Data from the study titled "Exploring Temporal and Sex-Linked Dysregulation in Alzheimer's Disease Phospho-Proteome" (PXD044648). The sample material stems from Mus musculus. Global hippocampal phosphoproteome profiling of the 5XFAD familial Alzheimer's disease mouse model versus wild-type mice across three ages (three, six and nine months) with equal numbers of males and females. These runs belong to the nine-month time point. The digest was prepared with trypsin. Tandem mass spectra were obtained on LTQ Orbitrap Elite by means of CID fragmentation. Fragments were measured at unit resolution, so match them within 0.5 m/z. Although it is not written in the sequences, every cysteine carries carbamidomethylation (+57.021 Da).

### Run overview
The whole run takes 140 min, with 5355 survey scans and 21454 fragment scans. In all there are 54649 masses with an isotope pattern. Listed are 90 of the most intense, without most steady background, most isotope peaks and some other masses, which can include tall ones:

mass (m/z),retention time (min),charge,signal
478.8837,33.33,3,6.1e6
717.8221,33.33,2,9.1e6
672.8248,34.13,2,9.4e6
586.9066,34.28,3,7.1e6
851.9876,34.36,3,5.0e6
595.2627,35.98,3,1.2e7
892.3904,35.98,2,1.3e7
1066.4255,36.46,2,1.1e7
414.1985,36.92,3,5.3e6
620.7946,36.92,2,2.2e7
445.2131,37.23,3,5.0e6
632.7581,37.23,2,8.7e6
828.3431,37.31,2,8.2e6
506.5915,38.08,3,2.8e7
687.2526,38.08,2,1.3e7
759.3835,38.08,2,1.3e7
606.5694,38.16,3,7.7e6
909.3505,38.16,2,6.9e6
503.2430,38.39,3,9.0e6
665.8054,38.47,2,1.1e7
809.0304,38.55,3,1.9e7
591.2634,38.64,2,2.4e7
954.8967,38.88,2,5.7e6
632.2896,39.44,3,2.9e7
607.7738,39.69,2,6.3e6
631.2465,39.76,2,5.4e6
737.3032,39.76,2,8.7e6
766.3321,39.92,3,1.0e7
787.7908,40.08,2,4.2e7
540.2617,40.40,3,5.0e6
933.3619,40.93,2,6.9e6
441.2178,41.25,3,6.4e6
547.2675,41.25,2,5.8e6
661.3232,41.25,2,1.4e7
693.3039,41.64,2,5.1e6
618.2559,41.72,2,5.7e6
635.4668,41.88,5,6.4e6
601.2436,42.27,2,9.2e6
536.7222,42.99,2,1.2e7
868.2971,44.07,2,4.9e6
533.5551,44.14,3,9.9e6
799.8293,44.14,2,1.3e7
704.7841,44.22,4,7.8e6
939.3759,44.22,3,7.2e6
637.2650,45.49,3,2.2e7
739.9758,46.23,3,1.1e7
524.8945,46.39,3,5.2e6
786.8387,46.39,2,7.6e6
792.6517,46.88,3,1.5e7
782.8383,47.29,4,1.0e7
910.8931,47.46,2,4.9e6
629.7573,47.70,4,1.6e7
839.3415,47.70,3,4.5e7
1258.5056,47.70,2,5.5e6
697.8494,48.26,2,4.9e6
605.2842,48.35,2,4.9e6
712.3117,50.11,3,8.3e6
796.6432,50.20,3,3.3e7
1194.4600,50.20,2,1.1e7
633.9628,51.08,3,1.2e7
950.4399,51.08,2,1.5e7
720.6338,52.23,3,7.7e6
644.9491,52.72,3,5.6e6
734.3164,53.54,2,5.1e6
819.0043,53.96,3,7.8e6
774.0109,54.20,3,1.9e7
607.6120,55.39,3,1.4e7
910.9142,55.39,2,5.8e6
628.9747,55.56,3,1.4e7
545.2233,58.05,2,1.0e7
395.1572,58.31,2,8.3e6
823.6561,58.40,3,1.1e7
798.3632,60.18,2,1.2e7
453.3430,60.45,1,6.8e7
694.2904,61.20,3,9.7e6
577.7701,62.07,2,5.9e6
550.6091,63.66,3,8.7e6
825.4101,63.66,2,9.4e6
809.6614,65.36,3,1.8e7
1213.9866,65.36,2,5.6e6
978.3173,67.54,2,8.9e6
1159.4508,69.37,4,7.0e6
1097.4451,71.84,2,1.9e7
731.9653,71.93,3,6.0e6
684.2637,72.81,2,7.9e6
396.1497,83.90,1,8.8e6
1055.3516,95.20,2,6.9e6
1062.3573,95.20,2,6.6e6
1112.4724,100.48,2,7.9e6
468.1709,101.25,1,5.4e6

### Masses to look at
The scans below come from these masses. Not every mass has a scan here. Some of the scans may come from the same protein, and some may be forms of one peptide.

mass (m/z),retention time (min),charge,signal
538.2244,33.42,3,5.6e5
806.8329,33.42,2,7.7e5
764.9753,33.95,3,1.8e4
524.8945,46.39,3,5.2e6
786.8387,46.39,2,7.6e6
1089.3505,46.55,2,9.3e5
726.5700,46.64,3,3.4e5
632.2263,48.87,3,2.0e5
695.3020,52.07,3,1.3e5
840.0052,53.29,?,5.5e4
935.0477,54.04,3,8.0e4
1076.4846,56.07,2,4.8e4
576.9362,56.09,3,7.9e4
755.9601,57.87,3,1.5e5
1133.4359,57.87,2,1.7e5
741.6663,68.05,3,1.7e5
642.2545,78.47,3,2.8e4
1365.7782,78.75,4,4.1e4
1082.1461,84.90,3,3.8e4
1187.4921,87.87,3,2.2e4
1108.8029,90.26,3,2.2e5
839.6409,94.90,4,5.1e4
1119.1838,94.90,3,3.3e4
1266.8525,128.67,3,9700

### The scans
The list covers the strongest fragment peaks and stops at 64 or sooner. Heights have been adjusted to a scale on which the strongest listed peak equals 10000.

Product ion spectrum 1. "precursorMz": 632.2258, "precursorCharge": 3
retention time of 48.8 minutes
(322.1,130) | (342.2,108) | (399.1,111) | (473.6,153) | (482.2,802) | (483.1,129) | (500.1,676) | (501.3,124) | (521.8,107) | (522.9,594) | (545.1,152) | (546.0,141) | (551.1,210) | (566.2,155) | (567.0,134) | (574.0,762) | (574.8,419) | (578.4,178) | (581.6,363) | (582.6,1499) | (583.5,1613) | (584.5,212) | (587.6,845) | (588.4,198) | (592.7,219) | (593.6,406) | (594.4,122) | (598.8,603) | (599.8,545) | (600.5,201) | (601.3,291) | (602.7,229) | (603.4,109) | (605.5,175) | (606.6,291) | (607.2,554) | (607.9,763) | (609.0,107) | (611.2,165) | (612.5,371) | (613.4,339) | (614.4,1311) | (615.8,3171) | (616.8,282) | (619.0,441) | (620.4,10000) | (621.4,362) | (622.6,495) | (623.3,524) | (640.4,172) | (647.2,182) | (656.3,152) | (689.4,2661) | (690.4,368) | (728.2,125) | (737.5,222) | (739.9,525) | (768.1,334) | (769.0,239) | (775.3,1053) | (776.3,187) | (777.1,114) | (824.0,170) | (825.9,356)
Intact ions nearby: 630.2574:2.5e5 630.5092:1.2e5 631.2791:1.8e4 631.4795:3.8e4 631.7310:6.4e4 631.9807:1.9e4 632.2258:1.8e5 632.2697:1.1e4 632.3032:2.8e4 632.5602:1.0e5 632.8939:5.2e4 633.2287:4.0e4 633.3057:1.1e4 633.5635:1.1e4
Sequences that fit: unidentified

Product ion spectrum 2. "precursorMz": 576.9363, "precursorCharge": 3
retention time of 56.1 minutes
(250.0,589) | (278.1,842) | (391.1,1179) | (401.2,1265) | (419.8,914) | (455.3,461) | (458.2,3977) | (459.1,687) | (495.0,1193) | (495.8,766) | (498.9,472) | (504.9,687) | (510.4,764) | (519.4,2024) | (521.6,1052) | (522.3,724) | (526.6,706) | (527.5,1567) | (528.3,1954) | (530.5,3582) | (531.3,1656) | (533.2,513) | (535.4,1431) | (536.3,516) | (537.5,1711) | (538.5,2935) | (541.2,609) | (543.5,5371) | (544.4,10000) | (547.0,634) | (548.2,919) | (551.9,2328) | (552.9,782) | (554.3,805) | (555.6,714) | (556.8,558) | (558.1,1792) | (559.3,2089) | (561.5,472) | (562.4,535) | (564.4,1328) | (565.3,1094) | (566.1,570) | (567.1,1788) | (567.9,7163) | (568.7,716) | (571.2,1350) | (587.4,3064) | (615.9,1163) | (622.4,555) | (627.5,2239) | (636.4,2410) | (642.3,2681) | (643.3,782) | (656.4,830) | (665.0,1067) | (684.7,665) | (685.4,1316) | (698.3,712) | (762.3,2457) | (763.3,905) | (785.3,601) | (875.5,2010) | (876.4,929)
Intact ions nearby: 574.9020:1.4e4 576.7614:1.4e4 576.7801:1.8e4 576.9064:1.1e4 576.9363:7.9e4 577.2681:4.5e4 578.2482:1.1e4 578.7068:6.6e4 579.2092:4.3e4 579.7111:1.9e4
Sequences that fit: {"QEHLTDS[Phospho]PVALGPER": "fairly high, 85%", "QEHLT[Phospho]DSPVALGPER": "very low, 10%"}
Source protein: DENN domain-containing protein 5B (Dennd5b, A2RSQ0)
What each peak is, assuming the first: y3 at 401.2; y8^2 at 419.8; y4 at 458.2; y4 isotope at 459.1; b10-H3PO4^2 at 530.5; b9-H2O^2 at 535.4; p-H3PO4^3 at 544.4; y5-NH3 at 554.3; y11-H3PO4^2 at 562.4; y5 at 571.2; b11-H3PO4^2 at 587.4; b12-H3PO4^2 at 615.9; b11^2 at 636.4; y6 at 642.3; y6 isotope at 643.3; b12^2 at 665.0

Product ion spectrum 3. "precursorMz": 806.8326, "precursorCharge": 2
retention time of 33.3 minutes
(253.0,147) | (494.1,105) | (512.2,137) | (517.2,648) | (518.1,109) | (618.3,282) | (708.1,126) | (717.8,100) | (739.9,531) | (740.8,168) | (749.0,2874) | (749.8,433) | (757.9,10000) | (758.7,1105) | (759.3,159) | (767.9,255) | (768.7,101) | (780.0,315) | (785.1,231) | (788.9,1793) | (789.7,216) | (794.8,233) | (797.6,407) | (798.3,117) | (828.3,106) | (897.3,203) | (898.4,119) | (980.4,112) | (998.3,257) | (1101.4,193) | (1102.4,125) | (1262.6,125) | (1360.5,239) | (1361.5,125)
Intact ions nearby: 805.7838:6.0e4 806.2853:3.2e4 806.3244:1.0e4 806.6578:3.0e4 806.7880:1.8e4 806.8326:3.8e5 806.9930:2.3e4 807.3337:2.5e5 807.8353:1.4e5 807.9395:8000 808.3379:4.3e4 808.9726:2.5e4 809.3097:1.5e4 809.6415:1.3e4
Sequences that fit: {"HDTSASTQS[Phospho]TPASSR": "low, 60%", "HDTSASTQST[Phospho]PASSR": "very low, 20%", "anything else": "very low, 20%"}
Source protein: Spectrin beta chain, non-erythrocytic 1 (Sptbn1, Q62261)
What each peak is, assuming the first: b2 at 253.0; b5-H2O at 494.1; y5 at 517.2; y5 isotope at 518.1; y6 at 618.3; p-H3PO4^2 at 757.9; y7 at 785.1; p-H2O^2 at 797.6; b8 at 828.3; b9-H3PO4 at 897.3; b9-H3PO4 isotope at 898.4; b10-H3PO4 at 998.3; y13-H3PO4 at 1262.6; y13 at 1360.5; y13 isotope at 1361.5

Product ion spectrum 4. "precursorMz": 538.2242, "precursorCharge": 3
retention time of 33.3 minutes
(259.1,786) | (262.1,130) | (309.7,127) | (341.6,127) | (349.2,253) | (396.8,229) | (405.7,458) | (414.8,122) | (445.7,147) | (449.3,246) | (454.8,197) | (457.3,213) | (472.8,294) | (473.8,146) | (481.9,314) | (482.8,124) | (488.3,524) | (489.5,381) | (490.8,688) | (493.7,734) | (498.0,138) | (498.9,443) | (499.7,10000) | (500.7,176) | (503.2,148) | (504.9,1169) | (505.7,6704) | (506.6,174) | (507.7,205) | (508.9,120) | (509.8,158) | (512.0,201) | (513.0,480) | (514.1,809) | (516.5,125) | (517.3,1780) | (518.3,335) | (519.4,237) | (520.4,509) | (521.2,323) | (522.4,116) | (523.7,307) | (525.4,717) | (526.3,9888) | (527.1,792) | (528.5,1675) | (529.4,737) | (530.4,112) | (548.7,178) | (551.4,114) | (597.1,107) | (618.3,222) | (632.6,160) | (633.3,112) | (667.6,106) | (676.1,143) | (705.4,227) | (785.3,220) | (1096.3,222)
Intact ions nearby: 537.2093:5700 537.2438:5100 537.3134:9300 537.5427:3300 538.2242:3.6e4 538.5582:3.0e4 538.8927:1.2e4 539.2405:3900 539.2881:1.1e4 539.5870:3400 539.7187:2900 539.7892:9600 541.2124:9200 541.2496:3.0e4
Sequences that fit: {"HDTSAST[Phospho]QSTPASSR": "low, 50%", "HDTSAS[Phospho]TQSTPASSR": "very low, 30%", "HDTS[Phospho]ASTQSTPASSR": "very low, 5%", "HDTSASTQS[Phospho]TPASSR": "very low, 5%"}
Source protein: Spectrin beta chain, non-erythrocytic 1 (Sptbn1, Q62261)
What each peak is, assuming the first: y5^2 at 259.1; y3 at 349.2; b8-H3PO4^2 at 405.7; b9-H3PO4^2 at 449.3; b10-H3PO4^2 at 499.7; p-H3PO4^3 at 505.7; y9^2 at 507.7; y5 at 517.3; y5 isotope at 518.3; y6 at 618.3; y7 at 705.4; b10 at 1096.3

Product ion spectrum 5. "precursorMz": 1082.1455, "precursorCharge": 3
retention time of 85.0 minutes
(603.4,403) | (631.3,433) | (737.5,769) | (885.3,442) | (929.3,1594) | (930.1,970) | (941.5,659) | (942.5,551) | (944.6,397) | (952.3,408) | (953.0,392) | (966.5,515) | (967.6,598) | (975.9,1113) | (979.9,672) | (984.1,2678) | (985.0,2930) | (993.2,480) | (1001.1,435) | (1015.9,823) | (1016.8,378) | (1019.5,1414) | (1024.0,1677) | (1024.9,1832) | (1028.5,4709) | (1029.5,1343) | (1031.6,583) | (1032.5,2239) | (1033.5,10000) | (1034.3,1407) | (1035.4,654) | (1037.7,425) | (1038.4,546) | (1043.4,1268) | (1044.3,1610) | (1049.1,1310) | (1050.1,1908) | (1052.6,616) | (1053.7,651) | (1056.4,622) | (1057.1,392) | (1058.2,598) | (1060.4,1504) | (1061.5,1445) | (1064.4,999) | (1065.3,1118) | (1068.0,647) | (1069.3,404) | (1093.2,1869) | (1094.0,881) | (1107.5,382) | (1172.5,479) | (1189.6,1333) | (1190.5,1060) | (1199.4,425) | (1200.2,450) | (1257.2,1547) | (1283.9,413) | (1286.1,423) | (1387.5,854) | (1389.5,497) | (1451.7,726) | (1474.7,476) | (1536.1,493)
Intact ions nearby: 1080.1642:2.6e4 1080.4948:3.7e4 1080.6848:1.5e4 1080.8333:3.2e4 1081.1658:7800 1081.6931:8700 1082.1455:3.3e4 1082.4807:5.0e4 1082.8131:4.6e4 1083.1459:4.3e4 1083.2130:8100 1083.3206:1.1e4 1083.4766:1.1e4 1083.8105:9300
Sequences that fit: {"DTSSNDINGGVEPTPSTVST[Phospho]PS[Phospho]PSADLLGLR": "low, 50%", "DTSSNDINGGVEPTPSTVS[Phospho]TPS[Phospho]PSADLLGLR": "very low, 25%", "anything else": "very low, 25%"}
Source protein: AP-2 complex subunit alpha-1 (Ap2a1, P17426), if the peptide is right
What each peak is, assuming the first: y17^2 at 929.3; y9 at 941.5; y19^2 at 1028.5; a11 at 1032.5; b11-NH3 at 1043.4; y20-H3PO4^2 at 1044.3; b11 at 1060.4; y20^2 at 1093.2; y11-H3PO4 at 1107.5; b12-NH3 at 1172.5; b12 at 1189.6; b12 isotope at 1190.5; b14 at 1387.5; y14-H3PO4 at 1474.7

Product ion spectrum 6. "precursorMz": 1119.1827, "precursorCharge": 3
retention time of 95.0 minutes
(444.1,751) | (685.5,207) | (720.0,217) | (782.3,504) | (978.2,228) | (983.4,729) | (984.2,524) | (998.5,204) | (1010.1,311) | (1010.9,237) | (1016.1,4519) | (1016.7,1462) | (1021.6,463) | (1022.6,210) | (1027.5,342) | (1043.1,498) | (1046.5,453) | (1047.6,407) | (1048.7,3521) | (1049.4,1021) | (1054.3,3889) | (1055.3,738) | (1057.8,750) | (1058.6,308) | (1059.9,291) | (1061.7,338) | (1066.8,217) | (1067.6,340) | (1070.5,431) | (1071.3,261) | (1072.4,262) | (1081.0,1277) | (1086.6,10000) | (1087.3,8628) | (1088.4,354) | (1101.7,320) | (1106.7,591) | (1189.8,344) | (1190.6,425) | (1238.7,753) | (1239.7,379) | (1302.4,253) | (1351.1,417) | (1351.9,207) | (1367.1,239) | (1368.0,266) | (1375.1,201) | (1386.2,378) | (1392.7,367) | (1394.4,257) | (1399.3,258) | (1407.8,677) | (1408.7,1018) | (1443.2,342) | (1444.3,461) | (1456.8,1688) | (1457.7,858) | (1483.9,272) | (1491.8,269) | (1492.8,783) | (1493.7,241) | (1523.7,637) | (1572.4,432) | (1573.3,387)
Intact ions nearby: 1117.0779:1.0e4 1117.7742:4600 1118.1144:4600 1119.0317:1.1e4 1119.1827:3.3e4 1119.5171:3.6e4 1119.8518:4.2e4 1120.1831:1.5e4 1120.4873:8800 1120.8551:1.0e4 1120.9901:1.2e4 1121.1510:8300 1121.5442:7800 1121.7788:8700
Sequences that fit: {"IVPSLLFNLQHVEEAES[Phospho]RS[Phospho]PS[Phospho]PLQAPEK": "fairly high, 95%"}
Source protein: Protein EFR3 homolog B (Efr3b, Q6ZQ18)
What each peak is: y4 at 444.1; y12-H3PO4^2 at 720.0; y26-H3PO4^3 or y25^3 at 1016.1; y9 at 1046.5; y26^3 at 1048.7; p-H3PO4^3 at 1086.6; b19-H3PO4^2 at 1106.7; b21-H3PO4^2 at 1238.7; y22^2 at 1367.1; b23^2 at 1392.7; b24-H3PO4^2 at 1407.8; b25-H3PO4^2 at 1443.2; b24^2 at 1456.8; b26-H3PO4^2 at 1491.8; y26^2 at 1572.4

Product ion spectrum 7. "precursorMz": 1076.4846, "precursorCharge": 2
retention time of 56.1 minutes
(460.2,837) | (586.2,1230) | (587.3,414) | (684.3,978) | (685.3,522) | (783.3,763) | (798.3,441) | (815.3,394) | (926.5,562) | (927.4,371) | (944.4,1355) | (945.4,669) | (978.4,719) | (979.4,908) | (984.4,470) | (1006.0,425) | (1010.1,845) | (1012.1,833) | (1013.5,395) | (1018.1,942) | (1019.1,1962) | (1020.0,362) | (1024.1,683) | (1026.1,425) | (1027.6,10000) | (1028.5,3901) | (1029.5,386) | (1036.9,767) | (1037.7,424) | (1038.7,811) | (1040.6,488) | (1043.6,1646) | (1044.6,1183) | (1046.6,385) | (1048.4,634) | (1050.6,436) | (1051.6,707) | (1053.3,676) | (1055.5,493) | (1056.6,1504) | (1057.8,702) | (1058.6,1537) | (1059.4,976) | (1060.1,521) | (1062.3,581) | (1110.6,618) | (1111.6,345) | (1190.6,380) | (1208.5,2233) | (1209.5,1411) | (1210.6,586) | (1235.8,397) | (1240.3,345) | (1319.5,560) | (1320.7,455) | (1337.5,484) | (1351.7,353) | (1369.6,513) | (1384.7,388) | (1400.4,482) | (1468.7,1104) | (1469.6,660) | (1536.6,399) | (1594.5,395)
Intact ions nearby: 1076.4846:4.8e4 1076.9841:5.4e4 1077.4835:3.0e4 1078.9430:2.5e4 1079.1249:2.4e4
Sequences that fit: {"SEGVQDAQEPQSLVGS[Phospho]PSTR": "fairly high, 85%", "anything else": "very low, 15%"}
Source protein: Rho guanine nucleotide exchange factor 12 (Arhgef12, F8VQN6)
What each peak is: y4 at 460.2; y6-H3PO4 at 586.2; y6-H3PO4 isotope at 587.3; y6 at 684.3; y7 at 783.3; b8-NH3 at 798.3; b8 at 815.3; b9-H2O at 926.5; b9 at 944.4; b9 isotope at 945.4; p-H3PO4^2 at 1027.6; y11-H3PO4 at 1110.6; y11-H2O at 1190.6; y11 at 1208.5; y11 isotope at 1209.5; y12-H2O at 1319.5; y12 at 1337.5; b13-H2O at 1351.7; b13 at 1369.6; b14 at 1468.7; b14 isotope at 1469.6; y14 at 1536.6

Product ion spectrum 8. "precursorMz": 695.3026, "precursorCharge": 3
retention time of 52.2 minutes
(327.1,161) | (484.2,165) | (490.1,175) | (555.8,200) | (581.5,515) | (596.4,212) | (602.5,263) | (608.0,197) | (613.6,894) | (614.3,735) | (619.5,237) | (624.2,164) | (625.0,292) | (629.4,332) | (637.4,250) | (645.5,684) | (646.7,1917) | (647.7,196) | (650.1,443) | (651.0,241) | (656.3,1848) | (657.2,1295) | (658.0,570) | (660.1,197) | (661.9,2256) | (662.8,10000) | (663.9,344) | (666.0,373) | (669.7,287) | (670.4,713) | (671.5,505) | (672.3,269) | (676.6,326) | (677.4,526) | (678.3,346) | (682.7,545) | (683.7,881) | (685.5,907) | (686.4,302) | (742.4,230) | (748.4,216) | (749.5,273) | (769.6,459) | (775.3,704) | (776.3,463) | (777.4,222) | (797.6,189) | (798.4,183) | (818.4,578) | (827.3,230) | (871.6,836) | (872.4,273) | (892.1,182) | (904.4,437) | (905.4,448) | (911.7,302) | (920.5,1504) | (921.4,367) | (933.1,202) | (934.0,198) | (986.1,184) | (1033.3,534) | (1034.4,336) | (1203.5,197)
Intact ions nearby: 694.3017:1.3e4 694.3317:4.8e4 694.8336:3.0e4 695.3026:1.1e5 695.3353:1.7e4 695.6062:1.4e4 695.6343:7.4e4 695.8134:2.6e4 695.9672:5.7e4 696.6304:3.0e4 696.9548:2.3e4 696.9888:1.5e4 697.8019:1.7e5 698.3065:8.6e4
Sequences that fit: {"IMGFHRPGSGS[Phospho]EEENQTK": "low, 55%", "IMGFHRPGS[Phospho]GSEEENQTK": "low, 40%"}
Source protein: Guided entry of tail-anchored proteins factor CAMLG (Camlg, P49070)
What each peak is, assuming the first: b17^3 at 646.7; p-H3PO4^3 at 662.8; b6 at 742.4; y6 at 748.4; y14-H3PO4^2 at 769.6; y14^2 at 818.4; y16-H3PO4^2 at 871.6; y16^2 or b17-H3PO4^2 at 920.5

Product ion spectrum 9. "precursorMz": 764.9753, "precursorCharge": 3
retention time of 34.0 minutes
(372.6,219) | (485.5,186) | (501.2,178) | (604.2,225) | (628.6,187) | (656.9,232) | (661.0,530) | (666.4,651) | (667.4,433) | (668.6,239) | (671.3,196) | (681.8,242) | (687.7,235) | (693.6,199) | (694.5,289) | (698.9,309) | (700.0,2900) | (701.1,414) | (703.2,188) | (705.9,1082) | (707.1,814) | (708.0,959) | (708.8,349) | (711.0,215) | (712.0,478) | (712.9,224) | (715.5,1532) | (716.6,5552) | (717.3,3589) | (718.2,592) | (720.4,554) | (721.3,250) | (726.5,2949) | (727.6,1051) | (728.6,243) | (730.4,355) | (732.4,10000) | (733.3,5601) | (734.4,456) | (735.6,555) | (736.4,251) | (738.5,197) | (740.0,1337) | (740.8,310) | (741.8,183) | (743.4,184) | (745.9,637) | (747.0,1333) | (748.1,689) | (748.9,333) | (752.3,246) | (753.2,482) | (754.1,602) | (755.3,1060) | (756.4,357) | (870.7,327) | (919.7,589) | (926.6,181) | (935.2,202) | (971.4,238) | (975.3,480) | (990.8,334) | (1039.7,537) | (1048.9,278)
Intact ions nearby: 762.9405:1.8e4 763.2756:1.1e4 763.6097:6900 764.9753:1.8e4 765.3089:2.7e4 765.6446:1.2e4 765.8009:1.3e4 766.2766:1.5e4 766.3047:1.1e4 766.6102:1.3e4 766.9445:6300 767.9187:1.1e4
Sequences that fit: unidentified

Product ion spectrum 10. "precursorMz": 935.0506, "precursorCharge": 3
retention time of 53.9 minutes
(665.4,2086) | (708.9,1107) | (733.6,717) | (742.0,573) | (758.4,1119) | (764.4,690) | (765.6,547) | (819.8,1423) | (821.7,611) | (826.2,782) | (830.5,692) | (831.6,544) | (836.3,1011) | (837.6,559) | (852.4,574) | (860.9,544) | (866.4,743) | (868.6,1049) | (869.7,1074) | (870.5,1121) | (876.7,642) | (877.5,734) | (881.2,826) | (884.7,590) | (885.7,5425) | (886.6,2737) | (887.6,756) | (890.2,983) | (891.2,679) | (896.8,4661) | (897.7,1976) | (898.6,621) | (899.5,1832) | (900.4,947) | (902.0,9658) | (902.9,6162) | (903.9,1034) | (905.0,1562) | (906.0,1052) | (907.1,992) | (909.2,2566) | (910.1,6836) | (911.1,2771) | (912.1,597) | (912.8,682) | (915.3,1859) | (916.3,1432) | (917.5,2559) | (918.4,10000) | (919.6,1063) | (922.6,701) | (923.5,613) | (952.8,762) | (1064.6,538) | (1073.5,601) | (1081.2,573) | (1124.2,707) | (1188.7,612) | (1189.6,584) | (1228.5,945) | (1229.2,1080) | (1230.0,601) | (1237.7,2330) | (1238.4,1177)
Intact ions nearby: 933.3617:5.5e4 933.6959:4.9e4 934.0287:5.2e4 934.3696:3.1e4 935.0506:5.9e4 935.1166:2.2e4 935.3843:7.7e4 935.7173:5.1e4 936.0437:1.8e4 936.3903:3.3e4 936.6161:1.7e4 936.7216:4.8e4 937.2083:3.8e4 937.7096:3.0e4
Sequences that fit: {"SLEPESQQSSAENS[Phospho]PSDGESSQTWR": "very low, 35%", "SLEPESQQSSAENSPS[Phospho]DGESSQTWR": "very low, 20%", "SLEPESQQSSAENSPSDGES[Phospho]SQTWR": "very low, 15%", "SLEPESQQSSAENSPSDGESS[Phospho]QTWR": "very low, 15%", "anything else": "very low, 15%"}
Source protein: Protein HID1 (Hid1, Q8R1F6)
What each peak is, assuming the first: y12^2 at 708.9; y6 at 764.4; y14^2 at 830.5; b16^2 at 869.7; b8 at 899.5; b8 isotope at 900.4; p-H3PO4^3 at 902.0; b17-H2O^2 at 918.4; b10 at 1073.5; y19^2 at 1081.2; y22^2 at 1237.7

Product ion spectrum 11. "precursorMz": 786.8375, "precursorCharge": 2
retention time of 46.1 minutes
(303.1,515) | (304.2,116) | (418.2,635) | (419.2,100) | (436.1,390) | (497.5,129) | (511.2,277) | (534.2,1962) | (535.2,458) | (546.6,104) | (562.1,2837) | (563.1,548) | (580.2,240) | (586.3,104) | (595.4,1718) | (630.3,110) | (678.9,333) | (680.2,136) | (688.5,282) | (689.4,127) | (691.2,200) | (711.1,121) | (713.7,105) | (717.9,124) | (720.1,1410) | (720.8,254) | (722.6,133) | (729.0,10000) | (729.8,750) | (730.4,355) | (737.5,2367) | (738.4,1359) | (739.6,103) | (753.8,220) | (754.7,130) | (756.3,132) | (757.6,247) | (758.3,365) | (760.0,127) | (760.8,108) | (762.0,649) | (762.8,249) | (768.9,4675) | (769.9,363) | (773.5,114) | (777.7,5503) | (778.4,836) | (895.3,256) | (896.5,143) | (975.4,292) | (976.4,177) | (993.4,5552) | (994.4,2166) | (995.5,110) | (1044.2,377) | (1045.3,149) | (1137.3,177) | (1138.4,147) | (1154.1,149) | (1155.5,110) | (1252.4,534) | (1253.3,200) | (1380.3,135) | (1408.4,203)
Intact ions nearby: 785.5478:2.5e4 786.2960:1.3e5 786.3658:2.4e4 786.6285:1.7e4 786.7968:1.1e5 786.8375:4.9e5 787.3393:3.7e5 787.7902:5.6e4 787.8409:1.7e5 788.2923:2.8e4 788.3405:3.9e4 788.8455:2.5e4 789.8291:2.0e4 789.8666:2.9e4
Sequences that fit: {"ESS[Phospho]PVPS[Phospho]PTLDRK": "fairly high, 95%"}
Source protein: Spectrin beta chain, non-erythrocytic 1 (Sptbn1, Q62261)
What each peak is: y2 at 303.1; y3 at 418.2; y3 isotope at 419.2; b5-H2O at 562.1; b5 at 580.2; y10^2 at 595.4; y11^2 at 678.9; p-H3PO4^2 at 737.5; p-H2O^2 at 777.7; y8-H2O at 975.4; y8 at 993.4; b11-H2O at 1252.4; b11-H2O isotope at 1253.3; b12-H2O at 1408.4

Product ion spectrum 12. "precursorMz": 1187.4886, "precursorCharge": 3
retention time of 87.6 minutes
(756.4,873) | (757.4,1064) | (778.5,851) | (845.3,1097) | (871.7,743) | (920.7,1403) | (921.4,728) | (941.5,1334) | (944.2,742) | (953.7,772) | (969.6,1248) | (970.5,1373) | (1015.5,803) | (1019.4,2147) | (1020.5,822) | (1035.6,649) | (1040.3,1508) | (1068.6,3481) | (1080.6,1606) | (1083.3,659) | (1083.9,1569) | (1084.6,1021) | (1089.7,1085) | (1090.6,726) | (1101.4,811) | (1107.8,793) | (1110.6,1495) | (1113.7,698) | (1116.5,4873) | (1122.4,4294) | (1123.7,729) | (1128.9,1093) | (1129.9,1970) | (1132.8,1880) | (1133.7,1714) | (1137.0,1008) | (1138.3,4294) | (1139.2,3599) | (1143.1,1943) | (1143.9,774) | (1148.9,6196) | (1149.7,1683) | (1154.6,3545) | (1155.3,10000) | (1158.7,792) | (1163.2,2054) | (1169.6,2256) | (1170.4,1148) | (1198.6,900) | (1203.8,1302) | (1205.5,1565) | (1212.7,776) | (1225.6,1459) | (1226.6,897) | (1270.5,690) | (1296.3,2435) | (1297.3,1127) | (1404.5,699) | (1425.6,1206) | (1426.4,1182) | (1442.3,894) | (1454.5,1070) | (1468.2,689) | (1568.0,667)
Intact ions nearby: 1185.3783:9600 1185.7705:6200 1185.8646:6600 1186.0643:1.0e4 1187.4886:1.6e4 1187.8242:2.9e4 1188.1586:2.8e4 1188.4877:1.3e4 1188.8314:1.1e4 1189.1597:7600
Sequences that fit: {"RDT[Phospho]SSNDINGGVEPTPS[Phospho]T[Phospho]VSTPS[Phospho]PSADLLGLR": "low, 45%", "RDTSS[Phospho]NDINGGVEPTPS[Phospho]T[Phospho]VSTPSPS[Phospho]ADLLGLR": "very low, 5%", "RDTS[Phospho]SNDINGGVEPTPS[Phospho]T[Phospho]VSTPSPS[Phospho]ADLLGLR": "very low, 5%", "anything else": "low, 45%"}
Source protein: AP-2 complex subunit alpha-1 (Ap2a1, P17426), if the peptide is right
What each peak is, assuming the first: y7 at 757.4; y16-H3PO4^2 at 871.7; y16^2 or y17-H3PO4^2 at 920.7; y9 at 941.5; b17^2 at 944.2; y17^2 at 969.6; b19-H3PO4^2 at 1035.6; y19^2 at 1068.6; b9 at 1083.3; b19^2 at 1084.6; b10-H2O at 1122.4; p-H3PO4^3 at 1155.3; b12-H3PO4 at 1198.6; y11 at 1205.5; b13 at 1425.6

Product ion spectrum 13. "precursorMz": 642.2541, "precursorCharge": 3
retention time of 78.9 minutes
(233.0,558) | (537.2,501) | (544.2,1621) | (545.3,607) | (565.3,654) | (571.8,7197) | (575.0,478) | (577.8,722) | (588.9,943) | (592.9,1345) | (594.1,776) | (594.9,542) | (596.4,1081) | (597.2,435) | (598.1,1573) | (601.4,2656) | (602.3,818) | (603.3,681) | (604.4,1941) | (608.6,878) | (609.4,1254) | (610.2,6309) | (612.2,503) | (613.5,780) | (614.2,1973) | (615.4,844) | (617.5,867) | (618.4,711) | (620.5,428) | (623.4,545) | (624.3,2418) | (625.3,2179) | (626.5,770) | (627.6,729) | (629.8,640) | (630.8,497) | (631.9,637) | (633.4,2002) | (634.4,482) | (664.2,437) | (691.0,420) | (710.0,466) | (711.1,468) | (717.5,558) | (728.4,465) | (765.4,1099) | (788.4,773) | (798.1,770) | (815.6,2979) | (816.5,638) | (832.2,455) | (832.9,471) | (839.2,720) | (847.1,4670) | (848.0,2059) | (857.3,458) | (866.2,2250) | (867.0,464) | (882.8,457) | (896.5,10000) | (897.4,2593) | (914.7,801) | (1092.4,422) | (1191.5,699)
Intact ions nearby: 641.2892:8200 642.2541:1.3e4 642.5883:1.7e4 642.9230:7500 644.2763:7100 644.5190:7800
Sequences that fit: {"ILDQMPAT[Phospho]PSS[Phospho]PMYVD": "very low, 35%", "ILDQMPAT[Phospho]PS[Phospho]SPMYVD": "very low, 15%", "ILDQMPATPS[Phospho]S[Phospho]PMYVD": "very low, 5%", "anything else": "low, 45%"}
Source protein: Dual specificity mitogen-activated protein kinase kinase 4 (Map2k4, P47809), if the peptide is right
What each peak is, assuming the first: y2 at 233.0; b5 at 601.4; y5 at 624.3; b13^2 at 765.4; b14-H3PO4^2 at 798.1; b14^2 at 847.1; b15^2 at 896.5

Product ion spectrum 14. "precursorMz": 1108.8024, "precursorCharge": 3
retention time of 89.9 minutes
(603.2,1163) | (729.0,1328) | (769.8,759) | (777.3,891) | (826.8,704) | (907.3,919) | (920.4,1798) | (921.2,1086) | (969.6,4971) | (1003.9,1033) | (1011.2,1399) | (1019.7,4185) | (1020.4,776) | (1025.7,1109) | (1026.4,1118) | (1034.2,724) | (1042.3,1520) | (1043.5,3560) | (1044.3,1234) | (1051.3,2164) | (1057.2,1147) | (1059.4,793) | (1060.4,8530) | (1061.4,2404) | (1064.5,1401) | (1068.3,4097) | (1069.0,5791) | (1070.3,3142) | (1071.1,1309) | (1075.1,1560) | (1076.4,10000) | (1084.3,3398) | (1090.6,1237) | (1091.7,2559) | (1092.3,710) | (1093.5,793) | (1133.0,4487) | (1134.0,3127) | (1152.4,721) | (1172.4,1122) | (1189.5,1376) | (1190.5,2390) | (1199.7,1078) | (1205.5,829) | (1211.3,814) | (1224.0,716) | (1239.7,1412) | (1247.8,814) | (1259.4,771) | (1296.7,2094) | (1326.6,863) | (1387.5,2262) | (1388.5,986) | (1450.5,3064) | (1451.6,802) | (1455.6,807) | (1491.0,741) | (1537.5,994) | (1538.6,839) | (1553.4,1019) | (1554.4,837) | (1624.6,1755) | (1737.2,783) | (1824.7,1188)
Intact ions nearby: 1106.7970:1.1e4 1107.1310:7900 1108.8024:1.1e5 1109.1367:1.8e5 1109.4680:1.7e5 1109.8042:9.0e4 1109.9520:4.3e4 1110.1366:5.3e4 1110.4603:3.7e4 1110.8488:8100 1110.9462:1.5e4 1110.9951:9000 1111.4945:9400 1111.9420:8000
Sequences that fit: {"DTSSNDINGGVEPTPSTVS[Phospho]T[Phospho]PSPS[Phospho]ADLLGLR": "very low, 25%", "DTSSNDINGGVEPTPSTVS[Phospho]TPS[Phospho]PS[Phospho]ADLLGLR": "very low, 15%", "DTSSNDINGGVEPTPSTVS[Phospho]T[Phospho]PS[Phospho]PSADLLGLR": "very low, 15%", "DTSSNDINGGVEPTPSTVST[Phospho]PS[Phospho]PS[Phospho]ADLLGLR": "very low, 15%", "anything else": "very low, 30%"}
Source protein: AP-2 complex subunit alpha-1 (Ap2a1, P17426), if the peptide is right
What each peak is, assuming the first: b6-NH3 or y11^2 at 603.2; y13^2 or b16-H2O^2 at 777.3; y14^2 at 826.8; y8-NH3 at 907.3; y17^2 at 969.6; y18-H2O^2 or b20-H3PO4^2 at 1011.2; y19-H3PO4^2 or y18^2 at 1019.7; y19-H2O^2 at 1059.4; b11 or b20^2 at 1060.4; y19^2 at 1068.3; p-H3PO4^3 at 1076.4; y20-H3PO4^2 at 1084.3; y10-H2O at 1090.6; y20^2 at 1133.0; b12-NH3 at 1172.4; b12 at 1189.5; y23-H3PO4^2 at 1190.5; y11 at 1205.5; y22^2 at 1211.3; y23^2 at 1239.7; y24-H3PO4^2 at 1247.8; y24^2 at 1296.7; b14 at 1387.5; b14 isotope at 1388.5; y13-H3PO4 at 1455.6; b28^2 at 1491.0; y13 at 1553.4; y13 isotope at 1554.4

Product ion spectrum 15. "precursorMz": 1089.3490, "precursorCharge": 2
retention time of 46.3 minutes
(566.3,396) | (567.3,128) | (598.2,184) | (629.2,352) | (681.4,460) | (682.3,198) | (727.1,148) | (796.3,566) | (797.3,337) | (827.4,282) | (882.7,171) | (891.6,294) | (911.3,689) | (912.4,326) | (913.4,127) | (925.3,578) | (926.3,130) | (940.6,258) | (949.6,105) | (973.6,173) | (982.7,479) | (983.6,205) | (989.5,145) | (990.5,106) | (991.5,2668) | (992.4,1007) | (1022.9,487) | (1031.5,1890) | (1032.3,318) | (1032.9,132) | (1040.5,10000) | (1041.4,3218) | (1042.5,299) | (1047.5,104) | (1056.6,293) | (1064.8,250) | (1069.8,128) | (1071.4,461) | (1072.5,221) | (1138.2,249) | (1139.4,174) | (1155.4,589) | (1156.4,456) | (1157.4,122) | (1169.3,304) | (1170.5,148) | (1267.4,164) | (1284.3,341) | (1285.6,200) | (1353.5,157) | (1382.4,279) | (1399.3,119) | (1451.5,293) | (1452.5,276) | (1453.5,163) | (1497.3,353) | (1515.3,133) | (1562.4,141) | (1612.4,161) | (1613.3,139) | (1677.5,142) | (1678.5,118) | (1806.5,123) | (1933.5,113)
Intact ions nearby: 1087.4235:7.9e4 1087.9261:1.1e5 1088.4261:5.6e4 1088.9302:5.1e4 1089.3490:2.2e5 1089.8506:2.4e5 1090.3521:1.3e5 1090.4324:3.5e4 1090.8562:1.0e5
Sequences that fit: {"SLDS[Phospho]DES[Phospho]EDEDDDYQQK": "fairly high, 85%", "S[Phospho]LDSDES[Phospho]EDEDDDYQQK": "very low, 15%"}
Source protein: 28 kDa heat- and acid-stable phosphoprotein (Pdap1, Q3UHX2)
What each peak is, assuming the first: y4 at 566.3; y4 isotope at 567.3; b6-H3PO4 at 629.2; y5 at 681.4; y5 isotope at 682.3; y7 at 911.3; y7 isotope at 912.4; b8-H3PO4 at 925.3; b8-H3PO4 isotope at 926.3; y15-H3PO4^2 at 940.6; b9 at 1138.2; b9 isotope at 1139.4; y9 at 1155.4; y9 isotope at 1156.4; b10-H3PO4 at 1169.3; b11-H3PO4 at 1284.3; y11-H3PO4 at 1353.5; b11 at 1382.4; y11 at 1451.5; y11 isotope at 1452.5; b12 at 1497.3; b16-H3PO4 at 1933.5

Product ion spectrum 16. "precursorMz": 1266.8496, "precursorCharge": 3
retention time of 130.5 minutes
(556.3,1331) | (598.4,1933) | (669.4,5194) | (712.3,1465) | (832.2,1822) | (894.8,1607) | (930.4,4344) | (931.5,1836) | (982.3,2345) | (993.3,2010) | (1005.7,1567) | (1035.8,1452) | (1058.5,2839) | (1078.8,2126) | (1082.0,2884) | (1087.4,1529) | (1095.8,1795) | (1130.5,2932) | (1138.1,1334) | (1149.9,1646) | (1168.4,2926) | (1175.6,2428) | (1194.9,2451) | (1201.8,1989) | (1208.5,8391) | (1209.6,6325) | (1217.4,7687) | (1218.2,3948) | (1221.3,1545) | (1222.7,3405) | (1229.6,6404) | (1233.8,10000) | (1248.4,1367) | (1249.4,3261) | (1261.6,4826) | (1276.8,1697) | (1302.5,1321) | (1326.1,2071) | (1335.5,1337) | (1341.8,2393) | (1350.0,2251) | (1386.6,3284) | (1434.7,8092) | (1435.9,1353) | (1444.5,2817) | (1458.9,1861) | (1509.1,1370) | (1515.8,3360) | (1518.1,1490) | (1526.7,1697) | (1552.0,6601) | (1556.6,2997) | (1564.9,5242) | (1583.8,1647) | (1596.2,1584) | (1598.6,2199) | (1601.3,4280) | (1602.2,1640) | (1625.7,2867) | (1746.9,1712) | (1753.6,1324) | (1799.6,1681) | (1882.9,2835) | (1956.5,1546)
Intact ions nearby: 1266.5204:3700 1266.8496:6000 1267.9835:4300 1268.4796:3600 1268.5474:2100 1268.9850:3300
Sequences that fit: not identified

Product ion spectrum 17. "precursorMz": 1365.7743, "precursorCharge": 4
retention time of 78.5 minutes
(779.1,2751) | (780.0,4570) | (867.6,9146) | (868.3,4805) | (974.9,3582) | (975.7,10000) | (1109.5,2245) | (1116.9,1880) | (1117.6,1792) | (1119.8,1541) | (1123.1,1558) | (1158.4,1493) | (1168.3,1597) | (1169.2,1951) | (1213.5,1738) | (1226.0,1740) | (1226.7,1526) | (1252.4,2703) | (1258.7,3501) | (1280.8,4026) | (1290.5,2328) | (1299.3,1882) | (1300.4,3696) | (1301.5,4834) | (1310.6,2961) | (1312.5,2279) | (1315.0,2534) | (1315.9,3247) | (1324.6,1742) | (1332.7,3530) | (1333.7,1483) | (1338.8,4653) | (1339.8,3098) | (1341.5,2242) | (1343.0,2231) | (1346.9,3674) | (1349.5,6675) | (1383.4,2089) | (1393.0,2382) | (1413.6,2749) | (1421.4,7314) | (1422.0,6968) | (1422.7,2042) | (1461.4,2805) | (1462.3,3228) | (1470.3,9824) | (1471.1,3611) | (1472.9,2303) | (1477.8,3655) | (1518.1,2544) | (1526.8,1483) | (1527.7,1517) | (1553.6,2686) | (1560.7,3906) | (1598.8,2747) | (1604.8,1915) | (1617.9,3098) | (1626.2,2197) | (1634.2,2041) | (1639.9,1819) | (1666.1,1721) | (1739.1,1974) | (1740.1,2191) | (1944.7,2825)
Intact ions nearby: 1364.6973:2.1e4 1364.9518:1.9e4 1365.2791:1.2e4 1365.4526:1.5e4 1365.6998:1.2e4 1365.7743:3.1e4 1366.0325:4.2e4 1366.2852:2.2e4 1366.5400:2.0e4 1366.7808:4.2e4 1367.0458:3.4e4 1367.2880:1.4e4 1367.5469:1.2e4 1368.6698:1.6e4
Sequences that fit: unidentified

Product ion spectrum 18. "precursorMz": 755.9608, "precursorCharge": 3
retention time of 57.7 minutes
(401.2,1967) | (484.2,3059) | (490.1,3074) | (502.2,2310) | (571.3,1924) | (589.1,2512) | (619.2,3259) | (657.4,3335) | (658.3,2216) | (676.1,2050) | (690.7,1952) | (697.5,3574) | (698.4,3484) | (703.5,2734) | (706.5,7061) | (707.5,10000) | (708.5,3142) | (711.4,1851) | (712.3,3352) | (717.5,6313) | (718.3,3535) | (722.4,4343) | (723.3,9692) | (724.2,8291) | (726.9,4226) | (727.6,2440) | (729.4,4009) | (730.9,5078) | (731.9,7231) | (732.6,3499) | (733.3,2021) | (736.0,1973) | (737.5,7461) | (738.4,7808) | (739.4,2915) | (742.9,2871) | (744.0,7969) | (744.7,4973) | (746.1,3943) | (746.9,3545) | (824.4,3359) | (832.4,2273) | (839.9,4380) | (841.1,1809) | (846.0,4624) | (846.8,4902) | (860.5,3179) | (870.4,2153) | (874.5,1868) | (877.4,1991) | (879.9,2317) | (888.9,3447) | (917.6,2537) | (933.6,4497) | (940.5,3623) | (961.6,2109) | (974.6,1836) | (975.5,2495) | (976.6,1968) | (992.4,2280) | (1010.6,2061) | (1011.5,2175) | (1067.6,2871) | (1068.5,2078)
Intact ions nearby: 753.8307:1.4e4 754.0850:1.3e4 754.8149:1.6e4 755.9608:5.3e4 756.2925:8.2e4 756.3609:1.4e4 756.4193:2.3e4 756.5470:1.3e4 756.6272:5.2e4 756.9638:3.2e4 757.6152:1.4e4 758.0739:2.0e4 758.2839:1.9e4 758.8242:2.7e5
Sequences that fit: {"VSDVTSSGVQS[Phospho]FDEEEGDANN": "fairly high, 95%"}
Source protein: Protein FAM131B (Fam131b, Q3TY60)
What each peak is: b4 at 401.2; y5 at 490.1; b5 at 502.2; b6-H2O at 571.3; b12-H3PO4^2 or b6 at 589.1; y6 at 619.2; b7 at 676.1; p-H3PO4^3 at 723.3; b8 at 733.3; b15^2 at 824.4; b9 at 832.4; y8 at 877.4; b16-H2O^2 at 879.9; b16^2 at 888.9; b17^2 at 917.6; b19-H3PO4^2 at 961.6; y9 at 992.4; b19^2 at 1010.6; b20^2 at 1067.6

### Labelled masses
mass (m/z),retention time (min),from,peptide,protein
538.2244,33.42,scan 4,HDTSAST[Phospho]QSTPASSR (site uncertain),Sptbn1
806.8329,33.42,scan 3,HDTSASTQS[Phospho]TPASSR (site uncertain),Sptbn1
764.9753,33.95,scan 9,unassigned,-
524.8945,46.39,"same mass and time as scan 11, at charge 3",ESS[Phospho]PVPS[Phospho]PTLDRK,Sptbn1
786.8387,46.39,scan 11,ESS[Phospho]PVPS[Phospho]PTLDRK,Sptbn1
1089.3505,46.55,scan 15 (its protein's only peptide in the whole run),SLDS[Phospho]DES[Phospho]EDEDDDYQQK (site uncertain),Pdap1 (rests on one peptide)
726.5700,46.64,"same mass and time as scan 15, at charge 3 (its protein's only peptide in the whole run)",SLDS[Phospho]DES[Phospho]EDEDDDYQQK (site uncertain),Pdap1 (rests on one peptide)
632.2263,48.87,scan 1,unassigned,-
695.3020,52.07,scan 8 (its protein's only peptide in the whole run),IMGFHRPGSGS[Phospho]EEENQTK (site uncertain),Camlg (rests on one peptide)
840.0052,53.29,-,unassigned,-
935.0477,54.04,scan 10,SLEPESQQSSAENS[Phospho]PSDGESSQTWR (site uncertain),Hid1
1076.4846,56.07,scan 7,SEGVQDAQEPQSLVGS[Phospho]PSTR,Arhgef12
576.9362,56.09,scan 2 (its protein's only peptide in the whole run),QEHLTDS[Phospho]PVALGPER (site uncertain),Dennd5b (rests on one peptide)
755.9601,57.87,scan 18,VSDVTSSGVQS[Phospho]FDEEEGDANN,Fam131b
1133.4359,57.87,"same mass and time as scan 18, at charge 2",VSDVTSSGVQS[Phospho]FDEEEGDANN,Fam131b
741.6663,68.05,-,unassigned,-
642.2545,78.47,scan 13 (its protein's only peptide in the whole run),ILDQMPAT[Phospho]PSS[Phospho]PMYVD (only a guess),"Map2k4, if the peptide is right (rests on one peptide)"
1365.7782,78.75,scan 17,unassigned,-
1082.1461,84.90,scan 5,DTSSNDINGGVEPTPSTVST[Phospho]PS[Phospho]PSADLLGLR (uncertain),"Ap2a1, if the peptide is right"
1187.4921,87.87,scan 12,RDT[Phospho]SSNDINGGVEPTPS[Phospho]T[Phospho]VSTPS[Phospho]PSADLLGLR (only a guess),"Ap2a1, if the peptide is right"
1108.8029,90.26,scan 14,DTSSNDINGGVEPTPSTVS[Phospho]T[Phospho]PSPS[Phospho]ADLLGLR (only a guess),"Ap2a1, if the peptide is right"
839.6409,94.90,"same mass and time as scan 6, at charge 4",IVPSLLFNLQHVEEAES[Phospho]RS[Phospho]PS[Phospho]PLQAPEK,Efr3b
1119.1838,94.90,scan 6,IVPSLLFNLQHVEEAES[Phospho]RS[Phospho]PS[Phospho]PLQAPEK,Efr3b
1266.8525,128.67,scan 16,unassigned,-

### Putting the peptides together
- Scans 3, 4 and 11: 2 peptides of Spectrin beta chain, non-erythrocytic 1 (Sptbn1, Q62261). These scans cover residues 2162-2174 and 2310-2324 of its 2363 residues.